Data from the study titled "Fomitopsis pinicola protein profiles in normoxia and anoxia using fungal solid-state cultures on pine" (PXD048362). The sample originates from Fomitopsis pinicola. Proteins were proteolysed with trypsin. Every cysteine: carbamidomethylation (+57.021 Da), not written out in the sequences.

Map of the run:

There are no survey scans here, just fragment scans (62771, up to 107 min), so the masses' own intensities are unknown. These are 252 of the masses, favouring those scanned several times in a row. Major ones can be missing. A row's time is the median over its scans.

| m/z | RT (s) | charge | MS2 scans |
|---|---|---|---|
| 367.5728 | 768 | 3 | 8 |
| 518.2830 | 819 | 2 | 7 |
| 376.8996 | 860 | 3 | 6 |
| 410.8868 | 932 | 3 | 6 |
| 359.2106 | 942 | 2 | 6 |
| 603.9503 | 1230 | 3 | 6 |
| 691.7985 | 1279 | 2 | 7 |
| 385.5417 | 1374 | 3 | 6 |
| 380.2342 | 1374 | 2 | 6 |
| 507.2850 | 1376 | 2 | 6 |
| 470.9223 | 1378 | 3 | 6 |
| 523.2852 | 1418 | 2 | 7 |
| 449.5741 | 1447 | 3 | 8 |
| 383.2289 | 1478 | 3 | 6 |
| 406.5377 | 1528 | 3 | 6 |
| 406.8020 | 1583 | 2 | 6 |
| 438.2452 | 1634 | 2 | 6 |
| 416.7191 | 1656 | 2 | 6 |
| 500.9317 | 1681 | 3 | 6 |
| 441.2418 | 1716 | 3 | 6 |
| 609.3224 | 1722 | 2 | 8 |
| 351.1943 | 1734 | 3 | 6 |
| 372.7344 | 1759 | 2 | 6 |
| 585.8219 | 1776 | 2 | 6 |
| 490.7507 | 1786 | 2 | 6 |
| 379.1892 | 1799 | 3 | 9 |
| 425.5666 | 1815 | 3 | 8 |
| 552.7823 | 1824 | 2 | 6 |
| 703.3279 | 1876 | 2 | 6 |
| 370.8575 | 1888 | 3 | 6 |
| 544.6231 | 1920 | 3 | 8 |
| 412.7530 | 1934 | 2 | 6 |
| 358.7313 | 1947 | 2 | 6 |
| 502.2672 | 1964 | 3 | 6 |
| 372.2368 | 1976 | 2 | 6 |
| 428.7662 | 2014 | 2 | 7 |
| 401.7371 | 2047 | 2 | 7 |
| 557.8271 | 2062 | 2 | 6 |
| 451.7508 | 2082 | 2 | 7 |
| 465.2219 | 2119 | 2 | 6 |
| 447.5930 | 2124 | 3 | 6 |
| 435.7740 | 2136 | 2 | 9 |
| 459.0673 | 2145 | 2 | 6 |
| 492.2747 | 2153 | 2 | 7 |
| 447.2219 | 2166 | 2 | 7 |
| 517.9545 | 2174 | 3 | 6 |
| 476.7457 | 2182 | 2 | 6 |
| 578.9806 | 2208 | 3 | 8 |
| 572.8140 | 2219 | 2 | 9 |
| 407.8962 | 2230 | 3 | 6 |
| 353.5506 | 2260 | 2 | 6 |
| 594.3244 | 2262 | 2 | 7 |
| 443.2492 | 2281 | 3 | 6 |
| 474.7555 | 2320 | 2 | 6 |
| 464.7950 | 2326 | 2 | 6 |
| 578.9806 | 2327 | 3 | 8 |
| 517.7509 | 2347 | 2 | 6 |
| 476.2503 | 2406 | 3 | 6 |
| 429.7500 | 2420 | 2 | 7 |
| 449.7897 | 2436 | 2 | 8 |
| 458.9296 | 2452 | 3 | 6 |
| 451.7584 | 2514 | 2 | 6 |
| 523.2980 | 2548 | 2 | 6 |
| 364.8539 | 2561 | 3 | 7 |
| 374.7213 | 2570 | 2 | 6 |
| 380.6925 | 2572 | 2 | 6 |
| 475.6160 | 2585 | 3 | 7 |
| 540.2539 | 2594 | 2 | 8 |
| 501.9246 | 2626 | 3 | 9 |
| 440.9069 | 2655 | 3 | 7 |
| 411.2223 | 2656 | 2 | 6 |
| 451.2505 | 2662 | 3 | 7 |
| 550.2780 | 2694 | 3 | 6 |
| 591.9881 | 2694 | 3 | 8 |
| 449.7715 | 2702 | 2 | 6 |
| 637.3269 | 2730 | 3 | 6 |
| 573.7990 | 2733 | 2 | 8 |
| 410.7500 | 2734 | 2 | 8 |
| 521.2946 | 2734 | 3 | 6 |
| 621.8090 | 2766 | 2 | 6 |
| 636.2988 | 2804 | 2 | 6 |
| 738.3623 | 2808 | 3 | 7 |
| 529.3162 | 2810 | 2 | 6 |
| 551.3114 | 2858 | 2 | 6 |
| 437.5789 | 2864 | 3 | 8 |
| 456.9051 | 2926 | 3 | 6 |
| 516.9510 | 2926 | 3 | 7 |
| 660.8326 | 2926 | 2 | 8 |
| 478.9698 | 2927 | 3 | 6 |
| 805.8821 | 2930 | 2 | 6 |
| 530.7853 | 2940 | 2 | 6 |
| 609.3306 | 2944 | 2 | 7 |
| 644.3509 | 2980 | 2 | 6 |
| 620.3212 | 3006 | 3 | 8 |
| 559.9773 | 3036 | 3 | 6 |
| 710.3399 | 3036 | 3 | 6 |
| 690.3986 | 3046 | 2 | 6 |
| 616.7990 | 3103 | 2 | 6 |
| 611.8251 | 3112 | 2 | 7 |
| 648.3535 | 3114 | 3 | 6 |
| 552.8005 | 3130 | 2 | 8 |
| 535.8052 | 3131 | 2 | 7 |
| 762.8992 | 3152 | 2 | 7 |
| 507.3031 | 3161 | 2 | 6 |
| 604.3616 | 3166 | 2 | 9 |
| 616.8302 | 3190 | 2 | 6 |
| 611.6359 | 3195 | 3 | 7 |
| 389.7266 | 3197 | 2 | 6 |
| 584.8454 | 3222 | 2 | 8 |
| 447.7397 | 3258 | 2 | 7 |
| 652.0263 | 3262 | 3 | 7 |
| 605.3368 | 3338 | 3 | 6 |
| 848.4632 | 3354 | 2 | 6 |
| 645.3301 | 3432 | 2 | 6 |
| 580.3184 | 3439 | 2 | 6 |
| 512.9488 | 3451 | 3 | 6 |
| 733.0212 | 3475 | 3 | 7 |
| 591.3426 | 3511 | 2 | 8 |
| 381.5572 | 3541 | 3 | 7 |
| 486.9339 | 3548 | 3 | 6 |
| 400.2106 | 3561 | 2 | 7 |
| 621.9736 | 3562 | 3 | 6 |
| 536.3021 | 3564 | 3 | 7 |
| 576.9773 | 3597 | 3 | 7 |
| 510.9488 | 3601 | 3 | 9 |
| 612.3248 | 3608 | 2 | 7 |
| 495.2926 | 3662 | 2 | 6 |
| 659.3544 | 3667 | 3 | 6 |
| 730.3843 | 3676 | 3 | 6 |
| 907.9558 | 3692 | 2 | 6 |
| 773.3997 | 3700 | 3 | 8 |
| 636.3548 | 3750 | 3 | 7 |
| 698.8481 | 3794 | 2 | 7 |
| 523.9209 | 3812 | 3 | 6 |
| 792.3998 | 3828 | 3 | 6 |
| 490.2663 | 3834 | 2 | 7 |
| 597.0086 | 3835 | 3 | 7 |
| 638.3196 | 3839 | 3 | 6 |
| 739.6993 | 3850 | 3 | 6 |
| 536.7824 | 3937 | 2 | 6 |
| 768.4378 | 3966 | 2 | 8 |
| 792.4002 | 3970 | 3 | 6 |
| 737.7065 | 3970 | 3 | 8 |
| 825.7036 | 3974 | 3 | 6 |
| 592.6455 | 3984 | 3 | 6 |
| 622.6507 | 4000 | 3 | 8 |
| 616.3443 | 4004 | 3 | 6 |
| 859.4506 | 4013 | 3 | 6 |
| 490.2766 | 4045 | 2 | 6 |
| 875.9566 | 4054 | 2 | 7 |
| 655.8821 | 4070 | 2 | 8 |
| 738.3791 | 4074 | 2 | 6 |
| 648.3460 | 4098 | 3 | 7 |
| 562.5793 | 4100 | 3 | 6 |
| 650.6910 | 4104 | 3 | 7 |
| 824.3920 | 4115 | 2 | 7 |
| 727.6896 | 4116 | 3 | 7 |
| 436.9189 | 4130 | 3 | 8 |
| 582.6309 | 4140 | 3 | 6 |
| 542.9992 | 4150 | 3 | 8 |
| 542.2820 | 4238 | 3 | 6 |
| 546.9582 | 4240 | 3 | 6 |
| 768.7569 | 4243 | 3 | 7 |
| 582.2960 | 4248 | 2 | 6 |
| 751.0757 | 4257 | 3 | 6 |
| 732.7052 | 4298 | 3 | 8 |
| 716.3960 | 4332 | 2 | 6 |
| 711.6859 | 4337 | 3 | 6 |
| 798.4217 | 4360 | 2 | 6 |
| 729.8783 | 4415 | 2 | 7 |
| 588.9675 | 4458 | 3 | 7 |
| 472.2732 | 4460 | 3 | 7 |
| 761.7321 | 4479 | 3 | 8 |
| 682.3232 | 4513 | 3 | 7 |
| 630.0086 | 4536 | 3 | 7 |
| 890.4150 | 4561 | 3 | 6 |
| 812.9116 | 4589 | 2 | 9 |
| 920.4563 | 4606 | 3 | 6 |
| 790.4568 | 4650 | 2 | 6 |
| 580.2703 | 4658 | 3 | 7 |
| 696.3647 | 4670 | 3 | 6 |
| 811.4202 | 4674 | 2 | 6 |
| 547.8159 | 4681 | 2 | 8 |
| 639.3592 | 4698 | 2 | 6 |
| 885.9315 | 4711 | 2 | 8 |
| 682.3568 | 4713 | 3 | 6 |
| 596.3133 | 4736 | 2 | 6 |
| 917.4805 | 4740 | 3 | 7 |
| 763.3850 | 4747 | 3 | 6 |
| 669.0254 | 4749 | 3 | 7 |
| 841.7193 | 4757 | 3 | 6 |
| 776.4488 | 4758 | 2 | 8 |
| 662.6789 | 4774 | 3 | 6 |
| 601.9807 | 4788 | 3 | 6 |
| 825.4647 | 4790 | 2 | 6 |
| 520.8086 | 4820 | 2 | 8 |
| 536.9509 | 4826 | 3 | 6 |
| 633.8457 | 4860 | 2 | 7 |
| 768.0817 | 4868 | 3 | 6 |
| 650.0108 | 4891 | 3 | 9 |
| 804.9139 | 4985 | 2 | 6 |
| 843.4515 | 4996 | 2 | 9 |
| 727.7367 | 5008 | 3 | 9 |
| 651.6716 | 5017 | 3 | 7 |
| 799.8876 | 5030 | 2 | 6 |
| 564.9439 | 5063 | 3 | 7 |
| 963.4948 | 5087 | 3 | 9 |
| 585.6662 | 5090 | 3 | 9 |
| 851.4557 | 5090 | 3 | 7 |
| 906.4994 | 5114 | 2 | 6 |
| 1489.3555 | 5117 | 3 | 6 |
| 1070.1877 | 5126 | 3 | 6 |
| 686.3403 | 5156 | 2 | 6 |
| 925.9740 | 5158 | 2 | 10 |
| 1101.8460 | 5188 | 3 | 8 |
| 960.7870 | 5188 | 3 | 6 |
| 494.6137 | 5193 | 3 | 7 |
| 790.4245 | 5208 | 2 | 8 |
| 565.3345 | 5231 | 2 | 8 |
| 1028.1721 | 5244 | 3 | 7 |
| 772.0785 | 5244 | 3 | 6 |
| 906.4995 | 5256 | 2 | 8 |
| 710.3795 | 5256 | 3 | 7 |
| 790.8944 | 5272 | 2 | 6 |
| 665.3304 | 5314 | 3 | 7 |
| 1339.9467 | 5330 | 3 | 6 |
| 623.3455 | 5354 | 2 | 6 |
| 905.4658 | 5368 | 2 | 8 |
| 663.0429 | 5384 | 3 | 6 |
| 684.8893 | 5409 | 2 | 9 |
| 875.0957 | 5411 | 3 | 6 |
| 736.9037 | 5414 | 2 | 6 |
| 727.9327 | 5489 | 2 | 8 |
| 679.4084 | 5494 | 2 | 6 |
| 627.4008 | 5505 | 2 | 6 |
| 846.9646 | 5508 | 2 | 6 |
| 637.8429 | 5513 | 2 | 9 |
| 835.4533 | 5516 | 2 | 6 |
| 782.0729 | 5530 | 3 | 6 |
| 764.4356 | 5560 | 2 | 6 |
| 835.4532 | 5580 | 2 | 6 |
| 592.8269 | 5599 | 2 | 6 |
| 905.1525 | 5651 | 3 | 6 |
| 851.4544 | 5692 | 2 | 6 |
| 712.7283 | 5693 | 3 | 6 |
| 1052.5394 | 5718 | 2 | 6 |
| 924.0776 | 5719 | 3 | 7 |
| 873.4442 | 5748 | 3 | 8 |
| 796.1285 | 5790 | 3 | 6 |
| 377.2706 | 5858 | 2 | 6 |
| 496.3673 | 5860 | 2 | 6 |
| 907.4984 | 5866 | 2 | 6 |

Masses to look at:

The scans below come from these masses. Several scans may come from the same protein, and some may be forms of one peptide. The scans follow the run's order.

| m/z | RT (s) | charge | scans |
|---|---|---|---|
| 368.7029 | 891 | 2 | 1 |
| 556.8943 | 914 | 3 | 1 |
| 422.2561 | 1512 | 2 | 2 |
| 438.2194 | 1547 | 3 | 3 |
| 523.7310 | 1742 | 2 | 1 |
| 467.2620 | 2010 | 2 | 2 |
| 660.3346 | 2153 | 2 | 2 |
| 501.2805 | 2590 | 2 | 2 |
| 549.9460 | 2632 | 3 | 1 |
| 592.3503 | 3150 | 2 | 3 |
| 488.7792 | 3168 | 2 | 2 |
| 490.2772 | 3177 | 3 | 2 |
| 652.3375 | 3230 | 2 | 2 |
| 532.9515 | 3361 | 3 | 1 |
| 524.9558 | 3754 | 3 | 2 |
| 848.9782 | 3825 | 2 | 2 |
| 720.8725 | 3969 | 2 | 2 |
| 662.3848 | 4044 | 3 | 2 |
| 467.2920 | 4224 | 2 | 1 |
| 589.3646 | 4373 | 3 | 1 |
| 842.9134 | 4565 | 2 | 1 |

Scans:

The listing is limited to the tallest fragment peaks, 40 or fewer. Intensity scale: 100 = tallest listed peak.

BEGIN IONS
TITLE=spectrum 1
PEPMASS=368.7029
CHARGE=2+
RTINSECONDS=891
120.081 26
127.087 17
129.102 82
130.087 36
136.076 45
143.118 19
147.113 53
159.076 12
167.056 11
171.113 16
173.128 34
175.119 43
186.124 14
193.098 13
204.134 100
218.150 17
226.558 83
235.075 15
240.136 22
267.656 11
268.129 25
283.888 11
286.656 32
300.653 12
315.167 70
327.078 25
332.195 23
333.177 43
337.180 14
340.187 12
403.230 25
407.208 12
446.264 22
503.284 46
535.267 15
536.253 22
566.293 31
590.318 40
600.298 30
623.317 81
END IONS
Assignment: LGYANAK
P(correct): 98%
Labelled peaks:
129.102  y1-H2O
130.087  y1-NH3
136.076  Y immonium
143.118  a2
147.113  y1
171.113  b2
218.150  y2
315.167  y3-NH3
332.195  y3
403.230  y4
566.293  y5
623.317  y6

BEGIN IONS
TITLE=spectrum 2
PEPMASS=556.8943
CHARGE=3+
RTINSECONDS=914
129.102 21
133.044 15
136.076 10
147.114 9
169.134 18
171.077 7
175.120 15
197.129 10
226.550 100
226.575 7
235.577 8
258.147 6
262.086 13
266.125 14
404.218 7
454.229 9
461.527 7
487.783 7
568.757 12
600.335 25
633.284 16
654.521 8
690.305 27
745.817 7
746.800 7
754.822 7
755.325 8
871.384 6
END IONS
Assignment: CENEACPRPGCYR
P(correct): 90%
Labelled peaks:
133.044  a1
136.076  Y immonium
175.120  y1
262.086  a2
568.757  y9++
633.284  y10++
690.305  y11++
745.817  y12-H2O++
754.822  y12++
755.325  y12++ M+1

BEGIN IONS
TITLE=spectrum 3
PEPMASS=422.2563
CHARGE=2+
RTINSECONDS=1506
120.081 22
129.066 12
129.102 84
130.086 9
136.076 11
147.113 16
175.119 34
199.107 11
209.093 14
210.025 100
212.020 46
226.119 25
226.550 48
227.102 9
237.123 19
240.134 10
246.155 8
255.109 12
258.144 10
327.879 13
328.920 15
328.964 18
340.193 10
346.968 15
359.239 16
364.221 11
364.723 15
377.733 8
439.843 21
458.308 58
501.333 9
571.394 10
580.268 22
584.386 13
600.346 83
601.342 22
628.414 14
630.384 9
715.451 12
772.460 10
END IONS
Assignment: AGSGIVIAR
P(correct): 99%
Labelled peaks:
129.066  b2
175.119  y1
240.134  SGI-H2O internal
246.155  y2
255.109  b4-H2O
258.144  SGI internal
359.239  y3
377.733  y8-H2O++
458.308  y4
571.394  y5
628.414  y6
715.451  y7
772.460  y8

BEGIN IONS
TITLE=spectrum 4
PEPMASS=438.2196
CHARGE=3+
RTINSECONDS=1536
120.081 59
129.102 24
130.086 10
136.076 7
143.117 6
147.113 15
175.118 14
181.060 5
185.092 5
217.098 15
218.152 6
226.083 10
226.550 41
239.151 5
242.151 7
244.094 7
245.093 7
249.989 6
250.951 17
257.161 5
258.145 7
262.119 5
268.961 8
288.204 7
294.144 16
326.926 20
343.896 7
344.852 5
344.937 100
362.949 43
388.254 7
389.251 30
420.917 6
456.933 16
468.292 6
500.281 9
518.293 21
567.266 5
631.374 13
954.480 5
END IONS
Assignment: FNPDSFHHLAK
P(correct): 99%
Labelled peaks:
120.081  F immonium
129.102  y1-H2O
130.086  y1-NH3
147.113  y1
218.152  y2
245.093  b2-NH3
262.119  b2
468.292  y4
954.480  y8

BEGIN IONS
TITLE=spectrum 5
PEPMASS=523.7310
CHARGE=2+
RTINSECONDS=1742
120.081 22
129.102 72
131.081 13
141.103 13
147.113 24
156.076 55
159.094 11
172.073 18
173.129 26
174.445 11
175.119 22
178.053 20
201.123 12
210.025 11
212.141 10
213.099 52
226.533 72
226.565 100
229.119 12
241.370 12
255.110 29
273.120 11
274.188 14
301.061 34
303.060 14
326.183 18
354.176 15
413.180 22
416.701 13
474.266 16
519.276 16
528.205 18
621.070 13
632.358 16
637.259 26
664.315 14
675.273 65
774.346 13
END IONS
Assignment: GGGTVFDAEGH
P(correct): 99%
Labelled peaks:
120.081  F immonium
156.076  y1
172.073  b3
213.099  y2
255.110  b4-H2O
273.120  b4
354.176  b5-H2O
413.180  y4
528.205  y5
675.273  y6
774.346  y7

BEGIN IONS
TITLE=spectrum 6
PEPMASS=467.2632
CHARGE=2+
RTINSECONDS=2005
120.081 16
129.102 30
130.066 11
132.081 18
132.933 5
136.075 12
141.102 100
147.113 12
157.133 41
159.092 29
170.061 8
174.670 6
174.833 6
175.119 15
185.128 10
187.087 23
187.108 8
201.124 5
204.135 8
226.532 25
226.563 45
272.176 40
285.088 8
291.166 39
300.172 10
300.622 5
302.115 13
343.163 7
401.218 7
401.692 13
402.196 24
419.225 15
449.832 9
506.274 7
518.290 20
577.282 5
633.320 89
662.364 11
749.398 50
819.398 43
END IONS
Assignment: AISGVMTVR
P(correct): 75%
Labelled peaks:
157.133  a2
175.119  y1
185.128  b2
506.274  y4
662.364  y6
749.398  y7
Probable co-eluting peptide: LWDVQSGK, 2+, precursor 466.75. Ions: y1 147.113, y2 204.135, y3 291.166, b2 300.172, y4 419.225, y5 518.290, y6 633.320, y7 819.398

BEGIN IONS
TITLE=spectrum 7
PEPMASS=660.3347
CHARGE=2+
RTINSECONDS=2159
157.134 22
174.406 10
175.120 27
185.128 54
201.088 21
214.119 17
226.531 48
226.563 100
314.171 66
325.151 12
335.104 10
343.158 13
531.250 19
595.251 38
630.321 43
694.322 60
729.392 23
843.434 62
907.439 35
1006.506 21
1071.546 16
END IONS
Assignment: IAEVNVVSAM(+15.99)DR
P(correct): 99%
Labelled peaks:
157.134  a2
175.120  y1
185.128  b2
201.088  AE internal
214.119  VN internal
314.171  b3
531.250  y5-CH4SO
595.251  y5
630.321  y6-CH4SO
694.322  y6
729.392  y7-CH4SO
843.434  y8-CH4SO
907.439  y8
1006.506  y9
1071.546  y10-CH4SO

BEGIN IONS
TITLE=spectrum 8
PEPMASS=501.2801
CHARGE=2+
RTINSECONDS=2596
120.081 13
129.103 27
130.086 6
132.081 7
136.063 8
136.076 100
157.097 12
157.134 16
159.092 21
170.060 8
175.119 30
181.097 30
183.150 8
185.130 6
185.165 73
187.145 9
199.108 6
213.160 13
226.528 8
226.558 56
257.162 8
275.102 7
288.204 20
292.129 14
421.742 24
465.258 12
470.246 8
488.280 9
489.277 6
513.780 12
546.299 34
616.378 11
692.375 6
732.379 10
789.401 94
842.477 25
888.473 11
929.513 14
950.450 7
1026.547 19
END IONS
Assignment: LVGWGSVQR
P(correct): 99%
Labelled peaks:
159.092  W immonium
175.119  y1
185.165  a2
213.160  b2
489.277  y4
546.299  y5
732.379  y6
789.401  y7
888.473  y8

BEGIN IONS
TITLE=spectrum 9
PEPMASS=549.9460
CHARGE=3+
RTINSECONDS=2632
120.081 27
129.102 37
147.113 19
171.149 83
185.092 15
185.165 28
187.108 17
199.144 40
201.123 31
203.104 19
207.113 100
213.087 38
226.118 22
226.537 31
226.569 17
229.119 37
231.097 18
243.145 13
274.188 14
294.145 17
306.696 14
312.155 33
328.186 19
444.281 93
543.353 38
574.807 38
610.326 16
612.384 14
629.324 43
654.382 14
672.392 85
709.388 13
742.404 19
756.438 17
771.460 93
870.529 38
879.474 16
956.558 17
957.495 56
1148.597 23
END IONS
Assignment: SFDVNKPGAEVDELK
P(correct): 60%
Other possibilities: IPNPDYFEDLTPVK 15%
Different peptides fit this precursor.
Labelled peaks, assuming the first:
120.081  F immonium
129.102  y1-H2O
147.113  y1
207.113  a2
957.495  y9
Probable co-eluting peptide: ETVVEVPTVK, 2+, precursor 550.81. Ions: b2 231.097, y4 444.281, y5 543.353, y6 672.392, y7 771.460, y8 870.529

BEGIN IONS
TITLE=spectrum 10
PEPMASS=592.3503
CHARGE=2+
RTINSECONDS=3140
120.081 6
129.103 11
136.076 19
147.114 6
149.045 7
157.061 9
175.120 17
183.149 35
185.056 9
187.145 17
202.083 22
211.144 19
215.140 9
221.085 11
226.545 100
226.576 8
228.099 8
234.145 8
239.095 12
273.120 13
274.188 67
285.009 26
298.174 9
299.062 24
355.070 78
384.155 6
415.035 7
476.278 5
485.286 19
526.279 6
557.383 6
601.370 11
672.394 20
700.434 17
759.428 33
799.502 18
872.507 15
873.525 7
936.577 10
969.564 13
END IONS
Assignment: LTPLSPEVISK
P(correct): 99%
Labelled peaks:
129.103  y1-H2O
147.114  y1
187.145  a2
215.140  b2
234.145  y2
476.278  y9-H2O++
485.286  y9++
672.394  y6
759.428  y7
872.507  y8
969.564  y9
Probable co-eluting peptide: SNAQYNYHVVVIDVR, 3+, precursor 592.97. Ions: y1 175.120, b2 202.083, b3 273.120, y2 274.188, y5 601.370, y6 700.434, y7 799.502

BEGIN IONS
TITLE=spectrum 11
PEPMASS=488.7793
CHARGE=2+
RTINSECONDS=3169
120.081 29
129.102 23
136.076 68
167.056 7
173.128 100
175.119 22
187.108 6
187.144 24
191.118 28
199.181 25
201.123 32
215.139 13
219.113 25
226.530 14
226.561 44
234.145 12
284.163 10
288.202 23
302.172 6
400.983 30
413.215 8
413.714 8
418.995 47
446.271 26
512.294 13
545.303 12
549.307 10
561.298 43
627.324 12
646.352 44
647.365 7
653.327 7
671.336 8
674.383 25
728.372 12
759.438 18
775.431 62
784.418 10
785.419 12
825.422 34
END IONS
Assignment: SLTLDSLAR as its M+1 isotope
P(correct): 99%
Labelled peaks:
173.128  a2
175.119  y1
201.123  b2
284.163  b3-H2O
302.172  b3
446.271  y4
561.298  y5
674.383  y6
775.431  y7

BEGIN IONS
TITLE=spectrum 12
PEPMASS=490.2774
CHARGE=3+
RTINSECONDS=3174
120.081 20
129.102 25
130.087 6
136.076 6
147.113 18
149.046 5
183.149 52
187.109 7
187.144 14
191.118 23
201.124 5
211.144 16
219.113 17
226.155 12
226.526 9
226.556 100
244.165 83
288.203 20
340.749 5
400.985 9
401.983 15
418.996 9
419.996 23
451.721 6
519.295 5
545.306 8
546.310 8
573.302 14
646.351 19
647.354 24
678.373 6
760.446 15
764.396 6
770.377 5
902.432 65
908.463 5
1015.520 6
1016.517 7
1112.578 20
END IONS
Assignment: IPIPVRDFTADPK
P(correct): 90%
Labelled peaks:
120.081  F immonium
129.102  y1-H2O
130.087  y1-NH3
147.113  y1
183.149  a2
211.144  b2
226.155  y2-H2O
244.165  y2
573.302  y10++
678.373  y12++

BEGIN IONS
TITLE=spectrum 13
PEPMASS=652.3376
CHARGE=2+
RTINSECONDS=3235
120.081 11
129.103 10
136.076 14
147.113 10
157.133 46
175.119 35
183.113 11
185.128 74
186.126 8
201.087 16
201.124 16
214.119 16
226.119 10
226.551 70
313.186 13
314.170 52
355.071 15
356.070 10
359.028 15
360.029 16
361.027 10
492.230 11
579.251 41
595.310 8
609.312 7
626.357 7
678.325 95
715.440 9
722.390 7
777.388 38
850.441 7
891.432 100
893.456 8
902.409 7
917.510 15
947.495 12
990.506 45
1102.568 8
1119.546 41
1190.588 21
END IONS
Against scan 7, the neutral mass is about 15.99 Da lighter. Recurring here: scan 7's b2, b3 and y1. Shifted by that mass: scan 7's y5 to 579.251, y6 to 678.325, y8 to 891.432, y9 to 990.506.
Assignment: IAEVNVVSAMDR
P(correct): 99%
Labelled peaks:
157.133  a2
175.119  y1
185.128  b2
201.087  AE internal
214.119  VN internal
313.186  VNV internal
314.170  b3
492.230  y4
579.251  y5
626.357  b6
678.325  y6
777.388  y7
891.432  y8
990.506  y9
1119.546  y10
1190.588  y11

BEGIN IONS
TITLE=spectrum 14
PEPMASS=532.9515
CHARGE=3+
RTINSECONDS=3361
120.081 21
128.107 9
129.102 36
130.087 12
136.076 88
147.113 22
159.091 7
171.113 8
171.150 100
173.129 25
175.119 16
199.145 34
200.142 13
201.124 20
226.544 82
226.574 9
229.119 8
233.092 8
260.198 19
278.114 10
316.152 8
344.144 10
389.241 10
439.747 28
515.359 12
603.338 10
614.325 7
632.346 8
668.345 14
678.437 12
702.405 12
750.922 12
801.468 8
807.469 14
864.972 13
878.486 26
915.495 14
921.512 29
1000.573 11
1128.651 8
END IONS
Assignment: YNIDAVNEYIVKR
P(correct): 99%
Labelled peaks:
136.076  Y immonium
175.119  y1
278.114  b2
515.359  y4
678.437  y5
807.469  y6
921.512  y7

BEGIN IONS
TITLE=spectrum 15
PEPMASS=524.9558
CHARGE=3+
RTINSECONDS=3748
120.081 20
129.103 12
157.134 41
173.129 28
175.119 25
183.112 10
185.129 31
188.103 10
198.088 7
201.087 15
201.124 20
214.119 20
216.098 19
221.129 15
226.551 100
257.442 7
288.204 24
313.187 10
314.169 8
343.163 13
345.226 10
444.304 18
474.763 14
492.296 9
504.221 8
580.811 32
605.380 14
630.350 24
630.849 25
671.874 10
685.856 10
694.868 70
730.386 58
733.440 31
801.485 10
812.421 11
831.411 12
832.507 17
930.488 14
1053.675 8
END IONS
Against scan 13, this peptide measures about 269.18 Da heavier. The peaks in common include scan 13's b2, b3 and y1.
Assignment: IAEVNVVSAMDRLR
P(correct): 99%
Labelled peaks:
157.134  a2
175.119  y1
185.129  b2
201.087  AE internal
214.119  VN internal
288.204  y2
313.187  VNV internal
314.169  b3
343.163  EVN internal
444.304  y3
580.811  y10++
630.350  y11++
630.849  y11++ M+1
685.856  y12-H2O++
694.868  y12++
730.386  y13++
831.411  y7-NH3
930.488  y8-NH3
Probable co-eluting peptide: NTVQLFGLR, 2+, precursor 524.30. Ions: b2 216.098, y3 345.226, y4 492.296, y5 605.380, y7 832.507

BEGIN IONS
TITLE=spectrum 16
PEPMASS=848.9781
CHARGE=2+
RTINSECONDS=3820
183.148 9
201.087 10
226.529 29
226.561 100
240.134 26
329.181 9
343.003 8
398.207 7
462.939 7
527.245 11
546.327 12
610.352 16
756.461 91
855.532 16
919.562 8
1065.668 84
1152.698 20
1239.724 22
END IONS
Assignment: GTVAESSPIVPISAQLK
P(correct): 90%
Labelled peaks:
201.087  AE internal
240.134  b3-H2O
329.181  b4
527.245  b6-H2O
546.327  y5
610.352  PISAQL internal
756.461  y7
855.532  y8
1065.668  y10
1152.698  y11
1239.724  y12

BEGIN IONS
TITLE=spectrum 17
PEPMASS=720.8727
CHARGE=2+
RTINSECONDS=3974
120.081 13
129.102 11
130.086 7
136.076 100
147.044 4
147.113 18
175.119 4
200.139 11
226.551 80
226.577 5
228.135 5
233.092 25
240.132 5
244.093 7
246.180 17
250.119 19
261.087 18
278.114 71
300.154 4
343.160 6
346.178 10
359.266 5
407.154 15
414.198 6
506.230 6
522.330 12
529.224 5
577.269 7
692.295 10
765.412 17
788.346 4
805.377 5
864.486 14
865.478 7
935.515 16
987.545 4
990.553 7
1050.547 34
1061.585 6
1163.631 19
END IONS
Relative to scan 14, the neutral mass is about 156.10 Da lighter. Shared peaks include scan 14's b2. Shifted by that mass: that scan's y4 to 359.266 (y3 here), y5 to 522.330 (y4 here), y7 to 765.412 (y6 here).
Assignment: YNIDAVNEYIVK
P(correct): 99%
Labelled peaks:
129.102  y1-H2O
130.086  y1-NH3
136.076  Y immonium
147.113  y1
200.139  NI-CO internal
228.135  NI internal
244.093  NE internal
246.180  y2
250.119  a2
261.087  b2-NH3
278.114  b2
300.154  IDA internal
343.160  NID internal
359.266  y3
407.154  NEY internal
414.198  NIDA internal
506.230  b4
522.330  y4
577.269  b5
765.412  y6
864.486  y7
935.515  y8
1050.547  y9
1163.631  y10

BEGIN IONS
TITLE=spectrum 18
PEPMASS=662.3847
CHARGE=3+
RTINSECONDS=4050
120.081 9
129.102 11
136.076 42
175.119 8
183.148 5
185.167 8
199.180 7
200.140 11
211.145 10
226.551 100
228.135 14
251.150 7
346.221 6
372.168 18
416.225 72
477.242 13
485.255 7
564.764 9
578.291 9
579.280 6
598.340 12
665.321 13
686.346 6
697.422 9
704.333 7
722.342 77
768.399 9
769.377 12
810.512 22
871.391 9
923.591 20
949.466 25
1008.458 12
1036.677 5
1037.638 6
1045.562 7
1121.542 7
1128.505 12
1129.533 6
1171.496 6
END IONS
Assignment: LVKNELLLINIGSTSTGGR
P(correct): 99%
Labelled peaks:
175.119  y1
185.167  a2
477.242  y5
578.291  y6
665.321  y7
697.422  b6
704.333  y8-H2O
722.342  y8
810.512  b7
923.591  b8
949.466  y10
1036.677  b9

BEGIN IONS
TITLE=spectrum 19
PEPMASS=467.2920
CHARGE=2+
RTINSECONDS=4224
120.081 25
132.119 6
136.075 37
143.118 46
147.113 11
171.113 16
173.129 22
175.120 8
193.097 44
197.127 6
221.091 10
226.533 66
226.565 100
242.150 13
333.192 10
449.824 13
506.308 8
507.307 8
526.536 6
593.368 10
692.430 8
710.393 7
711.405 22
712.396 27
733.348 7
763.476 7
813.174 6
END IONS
Assignment: GLAVFSVIK
P(correct): 98%
Labelled peaks:
120.081  F immonium
143.118  a2
147.113  y1
171.113  b2
242.150  b3
593.368  y5
692.430  y6
763.476  y7

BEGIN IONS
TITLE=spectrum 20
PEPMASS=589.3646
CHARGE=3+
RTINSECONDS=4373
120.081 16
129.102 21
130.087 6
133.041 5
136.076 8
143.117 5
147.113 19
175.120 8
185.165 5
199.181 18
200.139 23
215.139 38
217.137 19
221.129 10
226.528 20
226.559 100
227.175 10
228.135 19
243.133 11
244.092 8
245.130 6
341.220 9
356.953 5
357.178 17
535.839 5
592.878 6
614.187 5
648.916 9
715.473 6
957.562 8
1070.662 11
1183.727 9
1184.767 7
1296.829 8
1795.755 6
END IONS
Assignment: LENIIILQNKVDLIK
P(correct): 99%
Labelled peaks:
129.102  y1-H2O
130.087  y1-NH3
147.113  y1
215.139  a2
243.133  b2
341.220  NII internal
357.178  b3
535.839  y9++
648.916  y11++
715.473  y6
957.562  y8
1070.662  y9
1183.727  y10
1296.829  y11

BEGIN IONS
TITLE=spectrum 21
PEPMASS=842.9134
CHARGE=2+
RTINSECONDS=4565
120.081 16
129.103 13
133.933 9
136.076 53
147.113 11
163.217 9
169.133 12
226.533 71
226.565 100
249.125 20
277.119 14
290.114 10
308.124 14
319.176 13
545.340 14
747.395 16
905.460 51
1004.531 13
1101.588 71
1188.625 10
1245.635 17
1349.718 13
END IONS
Assignment: EFYGSPVSASDILSGR
P(correct): 99%
Labelled peaks:
120.081  F immonium
136.076  Y immonium
249.125  a2
277.119  b2
290.114  YGS-H2O internal
308.124  YGS internal
319.176  y3
545.340  y5
747.395  y7
905.460  y9
1004.531  y10
1101.588  y11
1188.625  y12
1245.635  y13

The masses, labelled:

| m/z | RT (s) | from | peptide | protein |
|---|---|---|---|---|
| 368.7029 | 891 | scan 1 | LGYANAK | Eukaryotic translation initiation factor 2 subunit gamma (S8FKM2) |
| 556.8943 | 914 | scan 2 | CENEACPRPGCYR | Eukaryotic translation initiation factor 2 subunit gamma (S8FKM2) |
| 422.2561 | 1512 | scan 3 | AGSGIVIAR | DUF500-domain-containing protein (A0A165NQL6) |
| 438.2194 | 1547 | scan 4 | FNPDSFHHLAK | Carbonic anhydrase (S8E6G8) |
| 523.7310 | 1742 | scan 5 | GGGTVFDAEGH | DUF500-domain-containing protein (A0A165NQL6) |
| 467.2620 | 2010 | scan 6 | AISGVMTVR (uncertain) | Eukaryotic translation initiation factor 2 subunit gamma (S8FKM2), if the peptide is right |
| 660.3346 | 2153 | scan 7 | IAEVNVVSAM(+15.99)DR | Carbonic anhydrase (S8E6G8) |
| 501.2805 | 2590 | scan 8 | LVGWGSVQR | Eukaryotic translation initiation factor 2 subunit gamma (S8FKM2) |
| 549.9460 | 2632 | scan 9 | SFDVNKPGAEVDELK (uncertain) | Eukaryotic translation initiation factor 2 subunit gamma (S8FKM2), if the peptide is right |
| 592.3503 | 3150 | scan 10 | LTPLSPEVISK | Eukaryotic translation initiation factor 2 subunit gamma (S8FKM2) |
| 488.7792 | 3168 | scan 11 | SLTLDSLAR as its M+1 isotope | PCI domain-containing protein (S8E6C6) |
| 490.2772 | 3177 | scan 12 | IPIPVRDFTADPK | Eukaryotic translation initiation factor 2 subunit gamma (S8FKM2) |
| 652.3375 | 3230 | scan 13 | IAEVNVVSAMDR | Carbonic anhydrase (S8E6G8) |
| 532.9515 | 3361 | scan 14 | YNIDAVNEYIVKR | Eukaryotic translation initiation factor 2 subunit gamma (S8FKM2) |
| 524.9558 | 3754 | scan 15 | IAEVNVVSAMDRLR | Carbonic anhydrase (S8E6G8) |
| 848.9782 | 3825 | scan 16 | GTVAESSPIVPISAQLK | Eukaryotic translation initiation factor 2 subunit gamma (S8FKM2) |
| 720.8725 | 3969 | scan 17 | YNIDAVNEYIVK | Eukaryotic translation initiation factor 2 subunit gamma (S8FKM2) |
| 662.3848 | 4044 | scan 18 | LVKNELLLINIGSTSTGGR | Eukaryotic translation initiation factor 2 subunit gamma (S8FKM2) |
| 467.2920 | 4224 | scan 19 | GLAVFSVIK | DUF500-domain-containing protein (A0A165NQL6) |
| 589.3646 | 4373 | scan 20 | LENIIILQNKVDLIK | Eukaryotic translation initiation factor 2 subunit gamma (S8FKM2) |
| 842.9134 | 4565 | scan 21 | EFYGSPVSASDILSGR | DUF500-domain-containing protein (A0A165NQL6) |

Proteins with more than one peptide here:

- Scans 1, 2, 8, 10, 12, 14, 16, 17, 18 and 20: 10 peptides of Eukaryotic translation initiation factor 2 subunit gamma (FOMPIDRAFT_1148110, S8FKM2, Fomitopsis schrenkii). These scans cover residues 36-46, 89-95, 99-111, 190-204, 221-263, 405-423 and 460-468 of its 475 residues. Scans 6 and 9 may belong here too.
- Scans 3, 5, 19 and 21: 4 peptides of DUF500-domain-containing protein (DAEQUDRAFT_729284, A0A165NQL6, Daedalea quercina). These scans cover residues 80-88, 97-105, 212-227 and 270-280 of its 280 residues.
- Scans 4, 7, 13 and 15: 3 peptides of Carbonic anhydrase (FOMPIDRAFT_1125160, S8E6G8, Fomitopsis schrenkii). These scans cover residues 26-36 and 146-159 of its 217 residues.